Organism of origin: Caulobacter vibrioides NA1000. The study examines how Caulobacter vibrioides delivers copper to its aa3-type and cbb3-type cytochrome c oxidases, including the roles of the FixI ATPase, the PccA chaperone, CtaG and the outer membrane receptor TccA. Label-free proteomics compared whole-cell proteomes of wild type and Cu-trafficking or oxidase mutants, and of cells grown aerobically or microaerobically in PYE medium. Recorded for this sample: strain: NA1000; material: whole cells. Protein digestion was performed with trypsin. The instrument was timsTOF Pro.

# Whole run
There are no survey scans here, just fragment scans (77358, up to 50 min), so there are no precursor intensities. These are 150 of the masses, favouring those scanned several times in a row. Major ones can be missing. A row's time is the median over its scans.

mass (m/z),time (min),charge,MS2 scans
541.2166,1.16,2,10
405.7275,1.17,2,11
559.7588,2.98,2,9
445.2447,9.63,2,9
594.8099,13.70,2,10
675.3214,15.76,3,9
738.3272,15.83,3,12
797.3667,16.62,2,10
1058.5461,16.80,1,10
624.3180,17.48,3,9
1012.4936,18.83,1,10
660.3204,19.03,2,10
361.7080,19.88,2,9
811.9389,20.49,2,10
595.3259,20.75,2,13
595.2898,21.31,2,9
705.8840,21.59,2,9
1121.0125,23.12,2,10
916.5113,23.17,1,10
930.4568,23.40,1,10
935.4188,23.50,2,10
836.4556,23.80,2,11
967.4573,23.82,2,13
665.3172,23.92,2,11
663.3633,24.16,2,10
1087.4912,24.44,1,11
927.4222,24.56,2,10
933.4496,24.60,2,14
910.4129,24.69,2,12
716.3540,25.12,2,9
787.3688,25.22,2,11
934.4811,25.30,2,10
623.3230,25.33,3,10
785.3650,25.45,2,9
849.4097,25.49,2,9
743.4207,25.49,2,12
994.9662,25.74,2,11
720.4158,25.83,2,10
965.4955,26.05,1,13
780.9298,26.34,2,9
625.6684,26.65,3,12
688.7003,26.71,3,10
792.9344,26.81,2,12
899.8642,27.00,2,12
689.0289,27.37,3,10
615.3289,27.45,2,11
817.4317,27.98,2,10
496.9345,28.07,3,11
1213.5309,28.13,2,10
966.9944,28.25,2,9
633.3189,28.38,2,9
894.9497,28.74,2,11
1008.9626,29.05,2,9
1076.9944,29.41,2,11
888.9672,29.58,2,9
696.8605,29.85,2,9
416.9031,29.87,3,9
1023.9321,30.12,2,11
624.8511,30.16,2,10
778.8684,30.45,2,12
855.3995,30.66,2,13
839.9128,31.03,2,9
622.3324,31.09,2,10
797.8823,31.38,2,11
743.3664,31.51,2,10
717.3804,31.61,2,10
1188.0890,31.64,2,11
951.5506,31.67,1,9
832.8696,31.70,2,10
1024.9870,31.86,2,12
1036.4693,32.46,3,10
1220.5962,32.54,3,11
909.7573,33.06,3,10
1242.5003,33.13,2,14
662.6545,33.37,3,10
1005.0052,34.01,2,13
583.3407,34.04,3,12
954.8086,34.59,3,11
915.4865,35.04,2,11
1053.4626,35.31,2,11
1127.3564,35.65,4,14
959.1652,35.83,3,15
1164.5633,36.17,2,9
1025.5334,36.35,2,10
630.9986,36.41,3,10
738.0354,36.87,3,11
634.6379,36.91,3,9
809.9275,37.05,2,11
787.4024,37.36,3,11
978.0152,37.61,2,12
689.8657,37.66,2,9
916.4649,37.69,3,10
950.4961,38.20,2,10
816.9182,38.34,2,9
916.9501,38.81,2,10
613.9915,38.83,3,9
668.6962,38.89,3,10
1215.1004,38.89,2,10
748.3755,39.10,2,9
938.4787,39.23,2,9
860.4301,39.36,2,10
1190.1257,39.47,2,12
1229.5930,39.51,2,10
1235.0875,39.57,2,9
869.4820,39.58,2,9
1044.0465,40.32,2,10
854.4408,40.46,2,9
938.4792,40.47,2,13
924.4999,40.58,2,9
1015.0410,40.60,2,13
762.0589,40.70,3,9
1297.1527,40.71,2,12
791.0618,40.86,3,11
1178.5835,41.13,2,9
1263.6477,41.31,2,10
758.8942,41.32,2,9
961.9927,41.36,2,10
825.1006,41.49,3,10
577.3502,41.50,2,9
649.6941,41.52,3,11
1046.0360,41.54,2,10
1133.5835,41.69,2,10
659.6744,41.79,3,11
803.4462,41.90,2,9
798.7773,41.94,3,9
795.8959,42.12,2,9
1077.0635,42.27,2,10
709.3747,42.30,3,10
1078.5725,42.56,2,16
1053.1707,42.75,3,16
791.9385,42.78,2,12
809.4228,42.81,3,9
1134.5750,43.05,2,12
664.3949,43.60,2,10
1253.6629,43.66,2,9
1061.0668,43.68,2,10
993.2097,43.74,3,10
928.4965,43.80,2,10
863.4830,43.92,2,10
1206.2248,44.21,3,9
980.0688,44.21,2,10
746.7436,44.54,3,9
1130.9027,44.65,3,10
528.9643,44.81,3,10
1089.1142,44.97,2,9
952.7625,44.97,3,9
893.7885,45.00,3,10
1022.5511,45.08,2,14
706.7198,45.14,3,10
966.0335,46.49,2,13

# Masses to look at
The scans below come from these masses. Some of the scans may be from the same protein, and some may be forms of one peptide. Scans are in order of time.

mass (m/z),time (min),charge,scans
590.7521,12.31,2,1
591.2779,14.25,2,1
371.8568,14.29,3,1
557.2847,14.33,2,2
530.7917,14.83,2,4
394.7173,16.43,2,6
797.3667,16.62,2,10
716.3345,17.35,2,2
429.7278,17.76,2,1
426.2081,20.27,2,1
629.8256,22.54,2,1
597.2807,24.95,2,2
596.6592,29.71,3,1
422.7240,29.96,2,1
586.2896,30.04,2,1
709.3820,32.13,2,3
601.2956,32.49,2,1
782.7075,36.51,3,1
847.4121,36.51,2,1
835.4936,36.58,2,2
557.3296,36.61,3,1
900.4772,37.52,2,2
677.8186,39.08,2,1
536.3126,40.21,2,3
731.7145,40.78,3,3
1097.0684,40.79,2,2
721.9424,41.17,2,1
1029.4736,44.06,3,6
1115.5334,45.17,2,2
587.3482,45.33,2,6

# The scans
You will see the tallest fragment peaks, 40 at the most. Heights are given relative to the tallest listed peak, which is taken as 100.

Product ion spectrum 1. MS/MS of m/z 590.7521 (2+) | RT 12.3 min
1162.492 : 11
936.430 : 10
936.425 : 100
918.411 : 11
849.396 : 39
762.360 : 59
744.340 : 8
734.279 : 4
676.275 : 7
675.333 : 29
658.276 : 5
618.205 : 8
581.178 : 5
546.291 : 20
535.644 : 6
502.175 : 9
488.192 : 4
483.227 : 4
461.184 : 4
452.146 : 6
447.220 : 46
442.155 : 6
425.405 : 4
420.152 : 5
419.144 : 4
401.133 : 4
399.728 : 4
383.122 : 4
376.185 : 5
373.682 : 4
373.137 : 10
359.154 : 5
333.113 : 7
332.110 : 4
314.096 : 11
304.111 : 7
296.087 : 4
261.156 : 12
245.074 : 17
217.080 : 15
Sequence: DESSSEVADNK
Confidence in the match: almost certain
Protein: Sec-independent protein translocase protein TatA (tatA, B8GX57)
Marked peaks: 936.425 y_9, 762.360 y_7, 447.220 y_4, 849.396 y_8, 675.333 y_6, 546.291 y_5, 245.074 b_2, 217.080 a_2, 261.156 y_2, 918.411 y_9-H2O, 314.096 b_3-H2O, 744.340 y_7-H2O, 304.111 a_3, 376.185 y_3, 359.154 y_3-NH3, 332.110 b_3, 734.279 b_7, 401.133 b_4-H2O, 419.144 b_4

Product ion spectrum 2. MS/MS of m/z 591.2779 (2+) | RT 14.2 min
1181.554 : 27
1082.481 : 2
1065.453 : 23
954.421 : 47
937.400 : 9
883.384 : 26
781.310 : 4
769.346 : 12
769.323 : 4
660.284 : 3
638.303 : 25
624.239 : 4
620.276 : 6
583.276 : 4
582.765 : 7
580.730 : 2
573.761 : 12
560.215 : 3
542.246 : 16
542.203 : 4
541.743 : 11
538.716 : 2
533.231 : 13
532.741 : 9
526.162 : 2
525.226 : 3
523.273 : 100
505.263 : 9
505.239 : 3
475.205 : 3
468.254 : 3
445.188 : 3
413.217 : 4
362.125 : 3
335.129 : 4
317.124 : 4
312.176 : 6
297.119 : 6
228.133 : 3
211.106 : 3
Sequence: VQANMDPNHR
Confidence in the match: almost certain
Protein: Peptide chain release factor 3 (prfC, A0A0H3C769)
Marked peaks: 523.273 y_4, 954.421 y_8, 1181.554 parent, 883.384 y_7, 638.303 y_5, 1065.453 y_9-NH3, 533.231 y_9-NH3²⁺, 769.346 y_6, 541.743 y_9²⁺, 937.400 y_8-NH3, 505.263 y_4-H2O, 532.741 y_9-H2O²⁺, 582.765 parent-NH3²⁺, 312.176 y_2, 413.217 b_4, 228.133 b_2, 445.188 int(QANM), 211.106 b_2-NH3, 1082.481 y_9

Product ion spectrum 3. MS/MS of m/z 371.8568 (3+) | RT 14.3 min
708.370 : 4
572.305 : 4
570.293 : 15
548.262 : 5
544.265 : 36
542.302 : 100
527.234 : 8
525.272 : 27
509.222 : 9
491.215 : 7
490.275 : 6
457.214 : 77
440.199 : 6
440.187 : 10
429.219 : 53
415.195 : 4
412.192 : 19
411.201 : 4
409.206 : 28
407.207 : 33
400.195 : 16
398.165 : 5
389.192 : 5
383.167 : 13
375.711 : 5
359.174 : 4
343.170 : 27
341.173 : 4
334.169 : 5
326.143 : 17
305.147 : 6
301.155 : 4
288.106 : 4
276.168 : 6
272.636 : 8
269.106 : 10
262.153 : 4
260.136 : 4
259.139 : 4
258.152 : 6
Sequence: RADGGIHMTR
Confidence in the match: almost certain
Protein: Helix-turn-helix DNA-binding protein RodZ (rodZ, A0A0H3C4V7)
Marked peaks: 542.302 a_6, 457.214 b_5, 429.219 a_5, 544.265 y_4, 407.207 y_3, 343.170 b_3, 326.143 b_3-NH3, 400.195 b_4, 570.293 b_6, 383.167 b_4-NH3, 269.106 int(HM), 440.187 b_5-NH3, 272.636 y_4²⁺, 527.234 y_4-NH3, 276.168 y_2, 258.152 y_2-H2O, 389.192 y_3-H2O, 259.139 y_2-NH3

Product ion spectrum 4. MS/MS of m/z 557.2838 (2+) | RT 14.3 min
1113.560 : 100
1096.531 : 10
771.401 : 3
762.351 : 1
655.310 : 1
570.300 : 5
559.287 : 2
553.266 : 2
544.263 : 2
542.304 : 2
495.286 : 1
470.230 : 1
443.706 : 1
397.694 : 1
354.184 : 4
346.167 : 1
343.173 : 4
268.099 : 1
The same neutral mass as scan 3, in a different charge state and at about the same time. Recurring here: scan 3's b_3, b_6 and y_4.
Sequence: RADGGIHMTR
Confidence in the match: almost certain
Protein: Helix-turn-helix DNA-binding protein RodZ (rodZ, A0A0H3C4V7)
Marked peaks: 1113.560 parent, 570.300 b_6, 343.173 b_3, 354.184 b_7²⁺, 771.401 y_7, 544.263 y_4, 553.266 b_6-NH3, 542.304 a_6, 443.706 y_8²⁺, 470.230 b_9²⁺

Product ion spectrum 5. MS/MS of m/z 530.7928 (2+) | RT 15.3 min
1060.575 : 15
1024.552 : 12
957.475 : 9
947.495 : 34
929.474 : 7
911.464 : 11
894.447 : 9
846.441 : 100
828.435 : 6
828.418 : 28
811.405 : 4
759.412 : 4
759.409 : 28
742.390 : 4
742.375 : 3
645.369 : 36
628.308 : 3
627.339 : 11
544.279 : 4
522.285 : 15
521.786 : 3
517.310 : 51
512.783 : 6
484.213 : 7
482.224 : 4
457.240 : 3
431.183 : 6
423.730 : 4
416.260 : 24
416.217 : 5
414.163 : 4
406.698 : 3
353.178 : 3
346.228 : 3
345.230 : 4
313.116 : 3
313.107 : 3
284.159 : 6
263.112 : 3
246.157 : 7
Sequence: LTSNQTAVAR
Confidence in the match: almost certain
Protein: Helix-turn-helix DNA-binding protein RodZ (rodZ, A0A0H3C4V7)
Marked peaks: 846.441 y_8, 517.310 y_5, 645.369 y_6, 947.495 y_9, 416.260 y_4, 1060.575 parent, 522.285 parent-NH3²⁺, 929.474 y_9-H2O, 246.157 y_2, 828.435 y_8-H2O, 284.159 b_3-H2O, 416.217 b_4, 423.730 y_8²⁺, 345.230 y_3, 544.279 b_5, 759.412 y_7, 742.390 y_7-NH3, 521.786 parent-H2O²⁺

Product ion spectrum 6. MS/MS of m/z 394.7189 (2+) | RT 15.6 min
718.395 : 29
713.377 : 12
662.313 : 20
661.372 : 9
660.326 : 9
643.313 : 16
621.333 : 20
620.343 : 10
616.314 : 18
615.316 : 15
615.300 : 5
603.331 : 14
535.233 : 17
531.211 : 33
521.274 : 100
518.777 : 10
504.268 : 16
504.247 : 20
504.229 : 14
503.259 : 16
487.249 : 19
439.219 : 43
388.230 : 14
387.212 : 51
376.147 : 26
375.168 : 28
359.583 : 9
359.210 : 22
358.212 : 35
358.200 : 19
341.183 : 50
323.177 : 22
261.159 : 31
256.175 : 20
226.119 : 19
Sequence: APVYPNK
Confidence in the match: almost certain
Protein: Enoyl-CoA hydratase (CCNA_00996, A0A0H3C8D1)
Marked peaks: 521.274 y_4, 341.183 y_3-NH3, 358.212 y_3, 261.159 y_2, 375.168 int(YPN), 504.247 y_4-NH3, 503.259 y_4-H2O, 620.343 y_5

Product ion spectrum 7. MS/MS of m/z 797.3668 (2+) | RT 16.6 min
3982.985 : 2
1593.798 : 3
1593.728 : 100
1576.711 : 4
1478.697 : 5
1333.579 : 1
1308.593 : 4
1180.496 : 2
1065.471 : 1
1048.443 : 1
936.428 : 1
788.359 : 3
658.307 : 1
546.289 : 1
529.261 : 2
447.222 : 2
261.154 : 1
Relative to scan 1, the neutral mass is about 413.23 Da heavier. The peaks in common include that scan's y_2, y_4, y_5 and y_9. Shifted by that mass: that scan's b_2 to 658.307 (b_6 here).
Sequence: DGLKDESSSEVADNK
Confidence in the match: almost certain
Protein: Sec-independent protein translocase protein TatA (tatA, B8GX57)
Marked peaks: 1593.728 parent, 1478.697 y_14, 1308.593 y_12, 788.359 parent-H2O²⁺, 1180.496 y_11, 447.222 y_4, 529.261 b_5, 546.289 y_5, 261.154 y_2, 936.428 y_9, 1333.579 b_13, 658.307 b_6, 1048.443 b_10, 1065.471 y_10

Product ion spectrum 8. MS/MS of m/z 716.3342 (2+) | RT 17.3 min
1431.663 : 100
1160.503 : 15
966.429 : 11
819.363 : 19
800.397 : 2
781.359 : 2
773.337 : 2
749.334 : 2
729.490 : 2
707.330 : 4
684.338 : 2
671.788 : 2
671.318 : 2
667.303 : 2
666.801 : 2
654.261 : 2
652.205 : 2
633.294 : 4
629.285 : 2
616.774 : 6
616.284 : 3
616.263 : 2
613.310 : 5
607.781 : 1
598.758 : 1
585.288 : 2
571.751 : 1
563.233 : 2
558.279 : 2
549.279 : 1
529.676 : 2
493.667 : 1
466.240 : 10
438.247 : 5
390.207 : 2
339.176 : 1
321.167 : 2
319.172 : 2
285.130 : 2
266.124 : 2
Sequence: VTAGHFADNEASGR
Confidence in the match: almost certain
Protein: Acetyltransferase, GNAT family (CCNA_00319, A0A0H3C512)
Marked peaks: 1431.663 parent, 819.363 y_8, 1160.503 y_11, 966.429 y_9, 466.240 b_5, 613.310 b_6, 438.247 a_5, 633.294 y_6, 707.330 parent-H2O²⁺, 616.284 y_12²⁺, 684.338 b_7, 390.207 y_4, 266.124 int(AGH), 667.303 y_13²⁺+i, 616.263 y_6-NH3, 666.801 y_13²⁺, 319.172 y_3, 781.359 b_8-H2O, 629.285 b_13²⁺, 571.751 y_11-H2O²⁺

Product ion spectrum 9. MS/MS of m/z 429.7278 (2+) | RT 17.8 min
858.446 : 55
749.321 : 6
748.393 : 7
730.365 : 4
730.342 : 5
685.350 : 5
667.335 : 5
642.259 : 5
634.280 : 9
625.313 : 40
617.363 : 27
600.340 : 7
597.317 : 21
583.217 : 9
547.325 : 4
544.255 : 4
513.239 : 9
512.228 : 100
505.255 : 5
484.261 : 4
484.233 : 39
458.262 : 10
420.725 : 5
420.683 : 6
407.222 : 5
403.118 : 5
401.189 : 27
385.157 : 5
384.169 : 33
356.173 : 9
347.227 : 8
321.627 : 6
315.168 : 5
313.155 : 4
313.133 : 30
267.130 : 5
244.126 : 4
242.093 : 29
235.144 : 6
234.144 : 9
Sequence: unknown

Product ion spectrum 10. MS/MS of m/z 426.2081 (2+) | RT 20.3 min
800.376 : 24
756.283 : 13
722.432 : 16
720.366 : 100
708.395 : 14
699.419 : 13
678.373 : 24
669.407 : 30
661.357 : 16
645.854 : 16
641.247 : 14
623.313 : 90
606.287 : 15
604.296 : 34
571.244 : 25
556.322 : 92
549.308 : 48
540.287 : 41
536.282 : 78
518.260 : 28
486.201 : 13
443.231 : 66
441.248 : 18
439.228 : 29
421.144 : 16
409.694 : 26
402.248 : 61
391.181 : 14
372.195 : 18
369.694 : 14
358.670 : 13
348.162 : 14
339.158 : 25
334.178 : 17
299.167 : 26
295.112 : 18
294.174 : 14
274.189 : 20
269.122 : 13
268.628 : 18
Sequence: MPSPYTR
Confidence in the match: highly likely
Protein: Acetyltransferase, GNAT family (CCNA_00319, A0A0H3C512)
Marked peaks: 720.366 y_6, 623.313 y_5, 536.282 y_4, 439.228 y_3, 606.287 y_5-NH3

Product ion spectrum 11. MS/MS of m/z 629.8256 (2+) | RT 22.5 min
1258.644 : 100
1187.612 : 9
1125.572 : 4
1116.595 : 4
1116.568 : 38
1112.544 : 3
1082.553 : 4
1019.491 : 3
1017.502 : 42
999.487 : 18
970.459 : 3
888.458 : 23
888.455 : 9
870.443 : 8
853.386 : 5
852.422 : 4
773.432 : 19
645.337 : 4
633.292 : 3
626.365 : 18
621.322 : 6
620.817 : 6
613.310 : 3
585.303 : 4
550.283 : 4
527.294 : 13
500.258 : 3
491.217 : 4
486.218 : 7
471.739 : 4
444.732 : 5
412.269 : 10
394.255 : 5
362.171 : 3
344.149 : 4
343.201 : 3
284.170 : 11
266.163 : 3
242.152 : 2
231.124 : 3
Sequence: AAVEDFVDKHK
Confidence in the match: almost certain
Protein: Peptide chain release factor 3 (prfC, A0A0H3C769)
Marked peaks: 1258.644 parent, 1017.502 y_8, 1116.568 y_9, 888.458 y_7, 773.432 y_6, 999.487 y_8-H2O, 626.365 y_5, 527.294 y_4, 284.170 y_2, 412.269 y_3, 1187.612 y_10, 870.443 y_7-H2O, 486.218 b_5, 621.322 parent-NH3²⁺, 620.817 parent-H2O²⁺, 444.732 y_7²⁺, 394.255 y_3-H2O, 491.217 int(VEDF), 585.303 y_10-H2O²⁺, 550.283 y_9-NH3²⁺, 266.163 y_2-H2O, 343.201 int(VDK), 1112.544 b_10, 500.258 y_8-H2O²⁺, 362.171 int(DFV), 633.292 b_6, 242.152 b_3

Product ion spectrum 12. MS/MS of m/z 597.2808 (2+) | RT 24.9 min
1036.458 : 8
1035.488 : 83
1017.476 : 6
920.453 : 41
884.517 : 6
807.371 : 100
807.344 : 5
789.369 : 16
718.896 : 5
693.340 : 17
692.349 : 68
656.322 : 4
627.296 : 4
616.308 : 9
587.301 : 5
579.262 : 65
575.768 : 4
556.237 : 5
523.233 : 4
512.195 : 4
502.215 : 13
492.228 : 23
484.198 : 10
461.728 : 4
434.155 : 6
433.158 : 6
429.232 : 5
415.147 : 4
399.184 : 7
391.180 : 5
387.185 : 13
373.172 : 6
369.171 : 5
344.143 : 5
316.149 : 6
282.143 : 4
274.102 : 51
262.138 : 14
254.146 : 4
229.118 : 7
Sequence: SADLDLSTEDK
Confidence in the match: almost certain
Protein: Nucleoside permease nupC (CCNA_02171, A0A0H3C8D8)
Marked peaks: 807.371 y_7, 1035.488 y_9, 692.349 y_6, 579.262 y_5, 274.102 b_3, 920.453 y_8, 492.228 y_4, 262.138 y_2, 502.215 b_5, 387.185 b_4, 484.198 b_5-H2O, 229.118 int(DL), 1017.476 y_9-H2O, 373.172 y_3-H2O, 316.149 int(DLS), 391.180 y_3, 369.171 b_4-H2O, 429.232 int(LDLS), 344.143 int(DLD)

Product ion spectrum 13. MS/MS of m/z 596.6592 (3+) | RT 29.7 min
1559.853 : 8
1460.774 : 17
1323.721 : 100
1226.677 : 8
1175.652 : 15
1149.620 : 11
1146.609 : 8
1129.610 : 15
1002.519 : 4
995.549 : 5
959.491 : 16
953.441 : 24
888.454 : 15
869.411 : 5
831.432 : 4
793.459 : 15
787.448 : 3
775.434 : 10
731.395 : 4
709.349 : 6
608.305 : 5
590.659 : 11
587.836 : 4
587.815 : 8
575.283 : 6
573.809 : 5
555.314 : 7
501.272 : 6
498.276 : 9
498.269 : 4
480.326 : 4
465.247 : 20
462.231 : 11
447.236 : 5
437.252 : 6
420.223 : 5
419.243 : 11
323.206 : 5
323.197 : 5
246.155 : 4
Sequence: EVVHPPKPELSLSEAR
Confidence in the match: almost certain
Protein: Molecular chaperone DnaJ (CA606_02590, A0A290MGX9)
Marked peaks: 1323.721 y_12, 465.247 b_4, 1460.774 y_13, 1129.610 y_10, 590.659 parent-H2O³⁺, 462.231 y_4, 775.434 y_7, 1226.677 y_11, 1559.853 y_14, 555.314 b_10-NH3²⁺, 501.272 y_9²⁺, 437.252 a_4, 995.549 b_9-H2O, 447.236 b_4-H2O, 323.206 int(PPK), 498.269 b_9-H2O²⁺, 246.155 y_2, 787.448 b_7

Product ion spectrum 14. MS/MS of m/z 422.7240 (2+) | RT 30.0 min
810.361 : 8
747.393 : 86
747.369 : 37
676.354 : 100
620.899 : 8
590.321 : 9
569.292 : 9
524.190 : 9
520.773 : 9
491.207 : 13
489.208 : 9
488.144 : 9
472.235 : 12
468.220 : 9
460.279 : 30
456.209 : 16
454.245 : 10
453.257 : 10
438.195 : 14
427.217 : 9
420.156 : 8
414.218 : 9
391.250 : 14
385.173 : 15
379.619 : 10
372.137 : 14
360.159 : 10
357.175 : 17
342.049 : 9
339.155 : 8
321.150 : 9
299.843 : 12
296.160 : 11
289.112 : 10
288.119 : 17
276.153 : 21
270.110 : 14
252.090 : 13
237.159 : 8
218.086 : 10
Sequence: PASEAIEK
Confidence in the match: more likely than not
Runners-up: PASEALEK (less likely)
Protein: Enoyl-CoA hydratase (CCNA_00996, A0A0H3C8D1)
Marked peaks, taking the likeliest candidate: 676.354 y_6, 747.393 y_7, 460.279 y_4, 276.153 y_2, 288.119 int(ASE), 357.175 a_4, 456.209 b_5, 385.173 b_4, 438.195 b_5-H2O, 270.110 int(ASE-H2O), 414.218 parent-NH3²⁺, 569.292 b_6

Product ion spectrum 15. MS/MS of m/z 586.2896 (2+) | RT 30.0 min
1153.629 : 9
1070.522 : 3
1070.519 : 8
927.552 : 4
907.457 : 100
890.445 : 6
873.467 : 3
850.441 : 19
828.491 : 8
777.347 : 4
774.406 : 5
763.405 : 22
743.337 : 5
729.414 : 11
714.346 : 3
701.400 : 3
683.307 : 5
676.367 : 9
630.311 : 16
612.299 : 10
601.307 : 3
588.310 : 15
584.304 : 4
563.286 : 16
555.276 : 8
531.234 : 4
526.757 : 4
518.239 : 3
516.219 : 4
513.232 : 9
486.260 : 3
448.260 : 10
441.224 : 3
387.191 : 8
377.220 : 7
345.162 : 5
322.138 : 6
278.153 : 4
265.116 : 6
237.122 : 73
Sequence: TYGSSIDAVMK
Confidence in the match: almost certain
Protein: Nucleoside permease nupC (CCNA_02171, A0A0H3C8D8)
Marked peaks: 907.457 y_9, 237.122 a_2, 763.405 y_7, 850.441 y_8, 563.286 y_5, 448.260 y_4, 676.367 y_6, 1070.519 y_10, 377.220 y_3, 265.116 b_2, 890.445 y_9-NH3, 322.138 b_3, 777.347 b_8-H2O, 278.153 y_2, 526.757 y_10-H2O²⁺

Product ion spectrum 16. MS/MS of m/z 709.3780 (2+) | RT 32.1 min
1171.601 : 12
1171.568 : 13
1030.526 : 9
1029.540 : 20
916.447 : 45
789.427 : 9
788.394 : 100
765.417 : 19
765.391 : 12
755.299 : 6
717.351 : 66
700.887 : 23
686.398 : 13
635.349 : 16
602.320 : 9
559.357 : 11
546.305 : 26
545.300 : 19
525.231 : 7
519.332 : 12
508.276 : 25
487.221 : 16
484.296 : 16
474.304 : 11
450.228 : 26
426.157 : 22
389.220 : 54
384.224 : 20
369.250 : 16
Sequence: FVAAIQAGDAEAVR
Confidence in the match: highly likely
Protein: SnoaL-like domain protein (CCNA_02392, A0A0H3CBY9)
Marked peaks: 788.394 y_8, 717.351 y_7, 389.220 b_4, 916.447 y_9, 1029.540 y_10, 384.224 int(AAIQ), 545.300 y_5, 484.296 b_5-H2O, 1171.601 y_12

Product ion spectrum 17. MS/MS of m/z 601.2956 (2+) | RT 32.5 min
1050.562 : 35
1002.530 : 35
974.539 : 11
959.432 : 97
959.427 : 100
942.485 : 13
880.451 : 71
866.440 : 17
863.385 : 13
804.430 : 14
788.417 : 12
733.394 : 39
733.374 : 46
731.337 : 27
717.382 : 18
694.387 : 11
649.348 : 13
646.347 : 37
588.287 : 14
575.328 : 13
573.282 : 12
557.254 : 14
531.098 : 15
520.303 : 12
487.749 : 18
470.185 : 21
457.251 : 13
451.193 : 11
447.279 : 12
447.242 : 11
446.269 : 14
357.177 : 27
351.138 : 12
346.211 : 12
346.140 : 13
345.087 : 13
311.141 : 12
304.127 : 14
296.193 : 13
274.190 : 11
Sequence: GTYFSAESALR
Confidence in the match: highly likely
Protein: Uncharacterized protein (CCNA_01084, A0A0H3C8L3)
Marked peaks: 880.451 y_8, 733.374 y_7, 646.347 y_6, 446.269 y_4, 304.127 b_3-H2O, 451.193 b_4-H2O

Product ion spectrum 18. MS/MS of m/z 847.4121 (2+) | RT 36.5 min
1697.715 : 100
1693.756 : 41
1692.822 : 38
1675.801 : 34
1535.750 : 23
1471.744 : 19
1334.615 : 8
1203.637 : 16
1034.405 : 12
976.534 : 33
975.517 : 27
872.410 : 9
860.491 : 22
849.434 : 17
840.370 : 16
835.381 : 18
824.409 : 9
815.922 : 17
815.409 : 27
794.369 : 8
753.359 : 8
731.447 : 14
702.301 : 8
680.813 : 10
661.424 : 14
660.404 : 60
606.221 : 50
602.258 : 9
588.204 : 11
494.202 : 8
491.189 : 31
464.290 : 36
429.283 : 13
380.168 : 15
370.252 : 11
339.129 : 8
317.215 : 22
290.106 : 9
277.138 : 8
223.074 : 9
Sequence: SAM[+15.9949]GQDIDEAPVFLGK
Confidence in the match: almost certain
Protein: Peptide chain release factor 3 (prfC, A0A0H3C769)
Marked peaks: 660.404 y_6, 606.221 b_6, 464.290 y_4, 491.189 b_5, 975.517 y_9, 815.409 parent-CH4SO²⁺, 1535.750 y_14, 860.491 y_8, 317.215 y_3, 1471.744 y_14-CH4SO, 1203.637 y_11, 731.447 y_7, 1034.405 b_10, 588.204 b_6-H2O

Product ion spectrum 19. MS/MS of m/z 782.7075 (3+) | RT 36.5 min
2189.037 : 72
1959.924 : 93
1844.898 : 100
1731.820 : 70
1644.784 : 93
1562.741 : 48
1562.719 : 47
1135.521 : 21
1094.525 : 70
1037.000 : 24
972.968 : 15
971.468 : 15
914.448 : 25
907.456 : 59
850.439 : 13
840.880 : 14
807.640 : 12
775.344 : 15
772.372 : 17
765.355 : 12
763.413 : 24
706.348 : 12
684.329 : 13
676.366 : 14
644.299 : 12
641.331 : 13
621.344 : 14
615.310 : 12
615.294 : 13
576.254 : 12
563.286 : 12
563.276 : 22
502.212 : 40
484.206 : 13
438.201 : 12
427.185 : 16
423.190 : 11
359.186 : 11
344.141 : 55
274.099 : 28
Against scan 12, the neutral mass is about 1152.55 Da heavier. Recurring here: that scan's b_3 and b_5. Shifted by that mass: that scan's y_4 to 1644.784 (y_15 here), y_5 to 1731.820 (y_16 here), y_6 to 1844.898 (y_17 here), y_7 to 1959.924 (y_18 here).
Sequence: SADLDLSTEDKTYGSSIDAVMK
Confidence in the match: almost certain
Protein: Nucleoside permease nupC (CCNA_02171, A0A0H3C8D8)
Marked peaks: 1844.898 y_17, 1644.784 y_15, 1959.924 y_18, 1094.525 y_20²⁺, 1731.820 y_16, 907.456 y_9, 502.212 b_5, 274.099 b_3, 914.448 y_17-NH3²⁺, 763.413 y_7, 1037.000 y_19²⁺, 772.372 y_14²⁺, 971.468 y_18-H2O²⁺, 676.366 y_6, 484.206 b_5-H2O, 850.439 y_8, 641.331 y_12-H2O²⁺, 615.294 b_6, 684.329 b_7-H2O, 563.286 y_5

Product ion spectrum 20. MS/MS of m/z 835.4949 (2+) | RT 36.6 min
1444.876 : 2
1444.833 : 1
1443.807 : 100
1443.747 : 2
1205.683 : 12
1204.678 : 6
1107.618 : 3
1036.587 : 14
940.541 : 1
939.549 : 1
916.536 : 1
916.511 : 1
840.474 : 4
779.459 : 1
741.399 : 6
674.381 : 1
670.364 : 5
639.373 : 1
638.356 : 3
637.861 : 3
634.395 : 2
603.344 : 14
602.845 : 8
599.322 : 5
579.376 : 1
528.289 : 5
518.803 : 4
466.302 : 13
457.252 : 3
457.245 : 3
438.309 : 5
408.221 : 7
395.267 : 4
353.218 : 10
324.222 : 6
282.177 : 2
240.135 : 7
Sequence: LIPAAPAPVVAAAAPNAR
Confidence in the match: almost certain
Protein: Helix-turn-helix DNA-binding protein RodZ (rodZ, A0A0H3C4V7)
Marked peaks: 1443.807 y_16, 1036.587 y_11, 466.302 b_5, 353.218 int(IPAA), 602.845 y_13²⁺, 408.221 int(PAAPA), 240.135 int(PAA), 324.222 b_3, 741.399 y_8, 1204.678 y_13, 599.322 y_6, 670.364 y_7, 528.289 y_5, 438.309 a_5, 518.803 y_11²⁺, 840.474 y_9, 395.267 b_4, 1107.618 y_12, 638.356 y_14²⁺, 457.252 y_4, 634.395 b_7, 939.549 y_10

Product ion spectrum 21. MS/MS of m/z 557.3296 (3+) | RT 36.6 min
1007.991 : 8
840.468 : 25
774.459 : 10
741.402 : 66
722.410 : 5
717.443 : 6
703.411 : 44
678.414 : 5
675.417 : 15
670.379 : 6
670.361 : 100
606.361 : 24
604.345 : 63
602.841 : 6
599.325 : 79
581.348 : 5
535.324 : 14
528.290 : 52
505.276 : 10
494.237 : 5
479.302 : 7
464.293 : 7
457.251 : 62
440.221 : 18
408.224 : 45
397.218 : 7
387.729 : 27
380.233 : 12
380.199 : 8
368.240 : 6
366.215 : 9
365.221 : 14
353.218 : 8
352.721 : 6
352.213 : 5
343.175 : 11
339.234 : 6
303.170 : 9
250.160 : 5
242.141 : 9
The same neutral mass as scan 20, in a different charge state and at about the same time. Recurring here: that scan's y_4, y_5, y_6, y_7, y_8, y_9 and y_13²⁺.
Sequence: LIPAAPAPVVAAAAPNAR
Confidence in the match: highly likely
Protein: Helix-turn-helix DNA-binding protein RodZ (rodZ, A0A0H3C4V7)
Marked peaks: 670.361 y_7, 599.325 y_6, 741.402 y_8, 457.251 y_4, 528.290 y_5, 408.224 int(PAAPA), 840.468 y_9, 440.221 y_4-NH3, 365.221 int(PAPV), 535.324 int(PAPVVA), 343.175 y_3-NH3, 505.276 int(PAAPAP), 353.218 int(IPAA), 602.841 y_13²⁺, 722.410 y_16²⁺

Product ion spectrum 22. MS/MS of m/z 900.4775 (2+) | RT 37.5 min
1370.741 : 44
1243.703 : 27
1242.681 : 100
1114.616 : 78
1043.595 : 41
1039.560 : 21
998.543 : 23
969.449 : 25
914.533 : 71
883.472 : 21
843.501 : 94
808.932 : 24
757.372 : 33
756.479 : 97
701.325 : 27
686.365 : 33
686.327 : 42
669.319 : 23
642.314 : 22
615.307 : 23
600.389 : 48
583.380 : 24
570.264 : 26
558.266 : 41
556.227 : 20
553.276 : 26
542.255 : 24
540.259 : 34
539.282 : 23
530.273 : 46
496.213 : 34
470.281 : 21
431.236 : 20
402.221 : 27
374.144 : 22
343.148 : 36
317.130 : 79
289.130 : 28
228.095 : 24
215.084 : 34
Sequence: GQMLGAGAAEASGVLIQAR
Confidence in the match: almost certain
Protein: Helix-turn-helix DNA-binding protein RodZ (rodZ, A0A0H3C4V7)
Marked peaks: 1242.681 y_13, 756.479 y_7, 843.501 y_8, 317.130 b_3, 1114.616 y_11, 914.533 y_9, 600.389 y_5, 530.273 a_6, 1370.741 y_15, 686.327 b_8, 1043.595 y_10, 558.266 b_6, 540.259 b_6-H2O, 757.372 b_9, 289.130 a_3, 470.281 y_4-NH3

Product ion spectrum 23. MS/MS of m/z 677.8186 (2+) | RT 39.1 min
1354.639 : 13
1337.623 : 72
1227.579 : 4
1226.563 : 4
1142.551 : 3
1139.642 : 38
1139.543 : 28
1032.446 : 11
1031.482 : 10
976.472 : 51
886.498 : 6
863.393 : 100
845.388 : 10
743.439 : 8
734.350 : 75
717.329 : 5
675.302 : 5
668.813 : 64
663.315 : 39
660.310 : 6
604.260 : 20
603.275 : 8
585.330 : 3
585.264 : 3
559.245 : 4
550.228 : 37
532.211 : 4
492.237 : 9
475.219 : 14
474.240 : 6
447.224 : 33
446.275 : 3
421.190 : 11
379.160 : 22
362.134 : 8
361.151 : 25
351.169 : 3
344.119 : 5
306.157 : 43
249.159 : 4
Sequence: QSYIEALEDMR
Confidence in the match: almost certain
Protein: Helix-turn-helix DNA-binding protein RodZ (rodZ, A0A0H3C4V7)
Marked peaks: 863.393 y_7, 734.350 y_6, 668.813 parent-H2O²⁺, 976.472 y_8, 306.157 y_2, 663.315 y_5, 550.228 y_4, 1139.543 y_9, 361.151 b_3-H2O, 379.160 b_3, 604.260 b_5-NH3, 475.219 b_4-NH3, 421.190 y_3, 1032.446 b_9-NH3, 1031.482 b_9-H2O, 845.388 y_7-H2O, 492.237 b_4, 362.134 b_3-NH3, 603.275 b_5-H2O, 474.240 b_4-H2O, 675.302 b_6-NH3, 717.329 y_6-NH3, 1226.563 y_10, 532.211 y_4-H2O, 351.169 a_3

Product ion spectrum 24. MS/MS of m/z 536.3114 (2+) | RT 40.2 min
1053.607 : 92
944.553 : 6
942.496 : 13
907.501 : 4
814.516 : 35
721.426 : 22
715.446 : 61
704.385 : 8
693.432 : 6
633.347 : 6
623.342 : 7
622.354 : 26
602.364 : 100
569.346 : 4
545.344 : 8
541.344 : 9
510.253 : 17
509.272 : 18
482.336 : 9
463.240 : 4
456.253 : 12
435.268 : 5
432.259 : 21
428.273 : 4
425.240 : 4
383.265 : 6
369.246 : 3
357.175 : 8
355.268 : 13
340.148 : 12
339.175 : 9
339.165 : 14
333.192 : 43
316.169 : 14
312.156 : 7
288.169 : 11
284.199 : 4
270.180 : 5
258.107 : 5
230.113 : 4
Sequence: QEVLGLVWK
Confidence in the match: almost certain
Protein: Nucleoside permease nupC (CCNA_02171, A0A0H3C8D8)
Marked peaks: 602.364 y_5, 715.446 y_6, 333.192 y_2, 814.516 y_7, 622.354 b_6-H2O, 721.426 b_7-H2O, 432.259 y_3, 509.272 b_5-H2O, 510.253 b_5-NH3, 339.165 b_3-H2O, 340.148 b_3-NH3, 545.344 y_4, 357.175 b_3, 623.342 b_6-NH3, 383.265 int(VLGL), 270.180 int(VLG), 258.107 b_2, 230.113 a_2, 907.501 b_8-H2O

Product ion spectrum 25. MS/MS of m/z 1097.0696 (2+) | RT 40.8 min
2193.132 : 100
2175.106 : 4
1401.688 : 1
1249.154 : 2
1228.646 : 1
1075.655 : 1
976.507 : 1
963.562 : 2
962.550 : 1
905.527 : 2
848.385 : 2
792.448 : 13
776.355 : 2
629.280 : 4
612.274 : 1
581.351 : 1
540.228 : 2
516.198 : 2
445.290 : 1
Sequence: ELAEDAFAGDVIGIPNHGVLR
Confidence in the match: highly likely
Protein: Peptide chain release factor 3 (prfC, A0A0H3C769)
Marked peaks: 2193.132 parent, 792.448 y_7, 629.280 b_6, 776.355 b_7, 540.228 b_5-H2O, 905.527 y_8, 962.550 y_9, 1401.688 b_14, 581.351 y_5, 1075.655 y_10

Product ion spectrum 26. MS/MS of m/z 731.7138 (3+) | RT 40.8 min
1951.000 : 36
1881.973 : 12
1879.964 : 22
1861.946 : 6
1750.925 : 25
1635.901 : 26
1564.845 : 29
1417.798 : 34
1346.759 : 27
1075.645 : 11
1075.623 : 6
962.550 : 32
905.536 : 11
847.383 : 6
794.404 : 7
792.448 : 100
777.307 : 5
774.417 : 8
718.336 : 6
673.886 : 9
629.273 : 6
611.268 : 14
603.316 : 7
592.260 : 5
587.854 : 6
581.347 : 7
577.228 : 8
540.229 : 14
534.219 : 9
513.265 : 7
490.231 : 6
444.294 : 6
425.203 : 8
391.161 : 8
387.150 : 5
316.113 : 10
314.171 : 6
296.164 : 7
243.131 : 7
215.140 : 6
Same neutral mass as scan 25, in a different charge state and at about the same time. The peaks in common include scan 25's b_6, y_5, y_7, y_8, y_9 and y_10.
Sequence: ELAEDAFAGDVIGIPNHGVLR
Confidence in the match: almost certain
Protein: Peptide chain release factor 3 (prfC, A0A0H3C769)
Marked peaks: 792.448 y_7, 1951.000 y_19, 1417.798 y_14, 962.550 y_9, 1564.845 y_15, 1346.759 y_13, 1635.901 y_16, 1750.925 y_17, 1879.964 y_18, 540.229 b_5-H2O, 611.268 b_6-H2O, 905.536 y_8, 1075.645 y_10, 316.113 int(AED), 673.886 y_13²⁺, 391.161 int(FAGD), 774.417 y_15-NH3²⁺, 425.203 b_4-H2O, 581.347 y_5, 243.131 b_2, 296.164 b_3-H2O, 587.854 y_11²⁺, 847.383 b_8, 1861.946 y_18-H2O, 444.294 y_4, 215.140 a_2, 314.171 b_3, 629.273 b_6, 387.150 int(AEDA)

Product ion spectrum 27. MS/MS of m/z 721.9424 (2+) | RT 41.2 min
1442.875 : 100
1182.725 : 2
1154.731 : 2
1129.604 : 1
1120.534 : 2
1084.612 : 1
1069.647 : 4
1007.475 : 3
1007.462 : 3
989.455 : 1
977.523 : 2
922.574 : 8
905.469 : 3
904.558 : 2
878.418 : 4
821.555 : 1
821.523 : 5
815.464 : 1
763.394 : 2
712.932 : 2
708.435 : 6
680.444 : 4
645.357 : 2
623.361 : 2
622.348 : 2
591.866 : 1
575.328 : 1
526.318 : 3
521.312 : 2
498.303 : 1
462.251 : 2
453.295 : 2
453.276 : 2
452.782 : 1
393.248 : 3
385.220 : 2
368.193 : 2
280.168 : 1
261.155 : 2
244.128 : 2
Sequence: LRDIPIITFINK
Confidence in the match: almost certain
Protein: Peptide chain release factor 3 (prfC, A0A0H3C769)
Marked peaks: 1442.875 parent, 922.574 b_8, 708.435 b_6, 821.523 b_7, 1069.647 b_9, 680.444 a_6, 526.318 b_9-H2O²⁺, 1154.731 a_10, 261.155 y_2, 622.348 y_5, 712.932 parent-H2O²⁺, 385.220 b_3, 1182.725 b_10, 244.128 y_2-NH3, 453.276 b_8-NH3²⁺, 904.558 b_8-H2O, 521.312 y_4, 368.193 b_3-NH3, 452.782 b_8-H2O²⁺, 591.866 b_10²⁺, 498.303 b_4

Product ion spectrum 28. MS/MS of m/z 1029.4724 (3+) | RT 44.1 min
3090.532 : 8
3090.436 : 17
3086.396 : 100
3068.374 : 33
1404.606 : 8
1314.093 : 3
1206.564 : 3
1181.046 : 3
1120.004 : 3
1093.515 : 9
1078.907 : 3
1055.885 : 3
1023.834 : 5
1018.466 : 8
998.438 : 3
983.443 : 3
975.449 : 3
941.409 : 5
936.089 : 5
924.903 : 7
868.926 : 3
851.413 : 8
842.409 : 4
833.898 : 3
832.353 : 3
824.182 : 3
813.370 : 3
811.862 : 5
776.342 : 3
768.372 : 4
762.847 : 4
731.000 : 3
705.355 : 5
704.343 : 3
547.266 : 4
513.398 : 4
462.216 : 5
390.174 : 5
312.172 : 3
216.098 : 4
Sequence: TGGAADDEGHPEPVAFAGNSINQFLEDAEK
Confidence in the match: highly likely
Protein: Peptide chain release factor 3 (prfC, A0A0H3C769)
Marked peaks: 3086.396 parent, 1093.515 y_9, 1404.606 b_15, 851.413 y_7, 811.862 b_17²⁺, 462.216 y_4, 547.266 y_9²⁺, 768.372 y_14²⁺, 216.098 b_3, 776.342 b_16²⁺, 704.343 y_6, 868.926 y_16-NH3²⁺

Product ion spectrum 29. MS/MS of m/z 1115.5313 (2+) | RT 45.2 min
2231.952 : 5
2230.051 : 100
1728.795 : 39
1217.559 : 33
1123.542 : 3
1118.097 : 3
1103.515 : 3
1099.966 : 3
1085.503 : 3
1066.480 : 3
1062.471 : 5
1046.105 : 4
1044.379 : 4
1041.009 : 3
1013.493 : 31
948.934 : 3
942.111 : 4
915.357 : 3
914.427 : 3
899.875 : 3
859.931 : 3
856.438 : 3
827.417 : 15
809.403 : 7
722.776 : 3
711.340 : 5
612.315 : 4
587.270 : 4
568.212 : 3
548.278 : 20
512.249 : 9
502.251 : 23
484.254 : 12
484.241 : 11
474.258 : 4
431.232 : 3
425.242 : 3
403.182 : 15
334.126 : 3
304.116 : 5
Sequence: VSTDVPDIWPEWEQPEFR
Confidence in the match: highly likely
Protein: Enoyl-CoA hydratase (CCNA_00996, A0A0H3C8D1)
Marked peaks: 2230.051 parent, 1728.795 y_13, 1217.559 y_9, 1013.493 b_9, 502.251 b_5, 548.278 y_4, 403.182 b_4, 827.417 b_8, 484.241 b_5-H2O, 512.249 int(PDIW), 809.403 b_8-H2O, 304.116 int(STD), 474.258 a_5, 425.242 int(VPDI), 914.427 y_14²⁺

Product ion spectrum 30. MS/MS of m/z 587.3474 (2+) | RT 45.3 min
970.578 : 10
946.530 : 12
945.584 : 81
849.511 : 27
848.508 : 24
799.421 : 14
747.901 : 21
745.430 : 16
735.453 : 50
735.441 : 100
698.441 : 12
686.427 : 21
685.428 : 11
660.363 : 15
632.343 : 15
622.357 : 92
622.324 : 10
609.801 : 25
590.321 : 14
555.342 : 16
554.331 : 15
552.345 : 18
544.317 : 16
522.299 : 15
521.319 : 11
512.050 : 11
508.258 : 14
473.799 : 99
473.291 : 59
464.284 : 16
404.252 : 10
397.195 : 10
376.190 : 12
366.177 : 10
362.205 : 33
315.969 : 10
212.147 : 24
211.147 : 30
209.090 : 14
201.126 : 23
Sequence: DIPIITFINK
Confidence in the match: highly likely
Protein: Peptide chain release factor 3 (prfC, A0A0H3C769)
Marked peaks: 735.441 y_6, 622.357 y_5, 945.584 y_8, 473.291 y_8²⁺, 211.147 int(IP), 848.508 y_7, 201.126 a_2, 552.345 b_5, 464.284 y_8-H2O²⁺, 521.319 y_9-NH3²⁺, 685.428 int(PIITFI)

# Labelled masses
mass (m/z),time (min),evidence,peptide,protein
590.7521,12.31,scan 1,DESSSEVADNK,tatA
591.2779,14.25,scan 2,VQANMDPNHR,prfC
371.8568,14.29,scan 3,RADGGIHMTR,rodZ
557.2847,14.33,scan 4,RADGGIHMTR,rodZ
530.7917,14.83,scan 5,LTSNQTAVAR,rodZ
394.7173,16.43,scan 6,APVYPNK,Enoyl-CoA hydratase (A0A0H3C8D1)
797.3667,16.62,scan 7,DGLKDESSSEVADNK,tatA
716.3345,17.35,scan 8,VTAGHFADNEASGR,"Acetyltransferase, GNAT family (A0A0H3C512)"
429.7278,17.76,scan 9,unassigned,-
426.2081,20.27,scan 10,MPSPYTR,"Acetyltransferase, GNAT family (A0A0H3C512)"
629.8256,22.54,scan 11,AAVEDFVDKHK,prfC
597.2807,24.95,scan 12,SADLDLSTEDK,Nucleoside permease nupC (A0A0H3C8D8)
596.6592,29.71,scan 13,EVVHPPKPELSLSEAR,Molecular chaperone DnaJ (A0A290MGX9)
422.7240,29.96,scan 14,PASEAIEK (I or L uncertain),Enoyl-CoA hydratase (A0A0H3C8D1)
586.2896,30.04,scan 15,TYGSSIDAVMK,Nucleoside permease nupC (A0A0H3C8D8)
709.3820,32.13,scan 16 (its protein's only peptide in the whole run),FVAAIQAGDAEAVR,SnoaL-like domain protein (A0A0H3CBY9) (rests on one peptide)
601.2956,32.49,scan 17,GTYFSAESALR,Uncharacterized protein (A0A0H3C8L3)
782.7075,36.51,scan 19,SADLDLSTEDKTYGSSIDAVMK,Nucleoside permease nupC (A0A0H3C8D8)
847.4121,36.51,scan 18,SAM[+15.9949]GQDIDEAPVFLGK,prfC
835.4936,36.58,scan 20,LIPAAPAPVVAAAAPNAR,rodZ
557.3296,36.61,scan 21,LIPAAPAPVVAAAAPNAR,rodZ
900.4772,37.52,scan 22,GQMLGAGAAEASGVLIQAR,rodZ
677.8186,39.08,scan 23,QSYIEALEDMR,rodZ
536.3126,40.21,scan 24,QEVLGLVWK,Nucleoside permease nupC (A0A0H3C8D8)
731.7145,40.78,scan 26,ELAEDAFAGDVIGIPNHGVLR,prfC
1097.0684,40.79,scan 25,ELAEDAFAGDVIGIPNHGVLR,prfC
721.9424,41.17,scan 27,LRDIPIITFINK,prfC
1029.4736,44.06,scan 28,TGGAADDEGHPEPVAFAGNSINQFLEDAEK,prfC
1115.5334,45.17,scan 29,VSTDVPDIWPEWEQPEFR,Enoyl-CoA hydratase (A0A0H3C8D1)
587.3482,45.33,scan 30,DIPIITFINK,prfC

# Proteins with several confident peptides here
- Scans 1 and 7: 2 peptides of Sec-independent protein translocase protein TatA (tatA, B8GX57). These scans cover residues 42-56 of its 74 residues.
- Scans 2, 11, 18, 25, 26, 27, 28 and 30: 7 peptides of Peptide chain release factor 3 (prfC, A0A0H3C769). These scans cover residues 131-142, 196-225, 308-317, 359-379 and 484-510 of its 534 residues.
- Scans 3, 4, 5, 20, 21, 22 and 23: 5 peptides of Helix-turn-helix DNA-binding protein RodZ (rodZ, A0A0H3C4V7). These scans cover residues 63-73, 253-271, 280-289 and 327-354 of its 354 residues.
- Scans 6, 14 and 29: 3 peptides of Enoyl-CoA hydratase (CCNA_00996, A0A0H3C8D1). These scans cover residues 183-190 and 270-294 of its 294 residues.
- Scans 8 and 10: 2 peptides of Acetyltransferase, GNAT family (CCNA_00319, A0A0H3C512). These scans cover residues 44-50 and 130-143 of its 177 residues.
- Scans 12, 15, 19 and 24: 4 peptides of Nucleoside permease nupC (CCNA_02171, A0A0H3C8D8). These scans cover residues 239-260 and 392-400 of its 426 residues.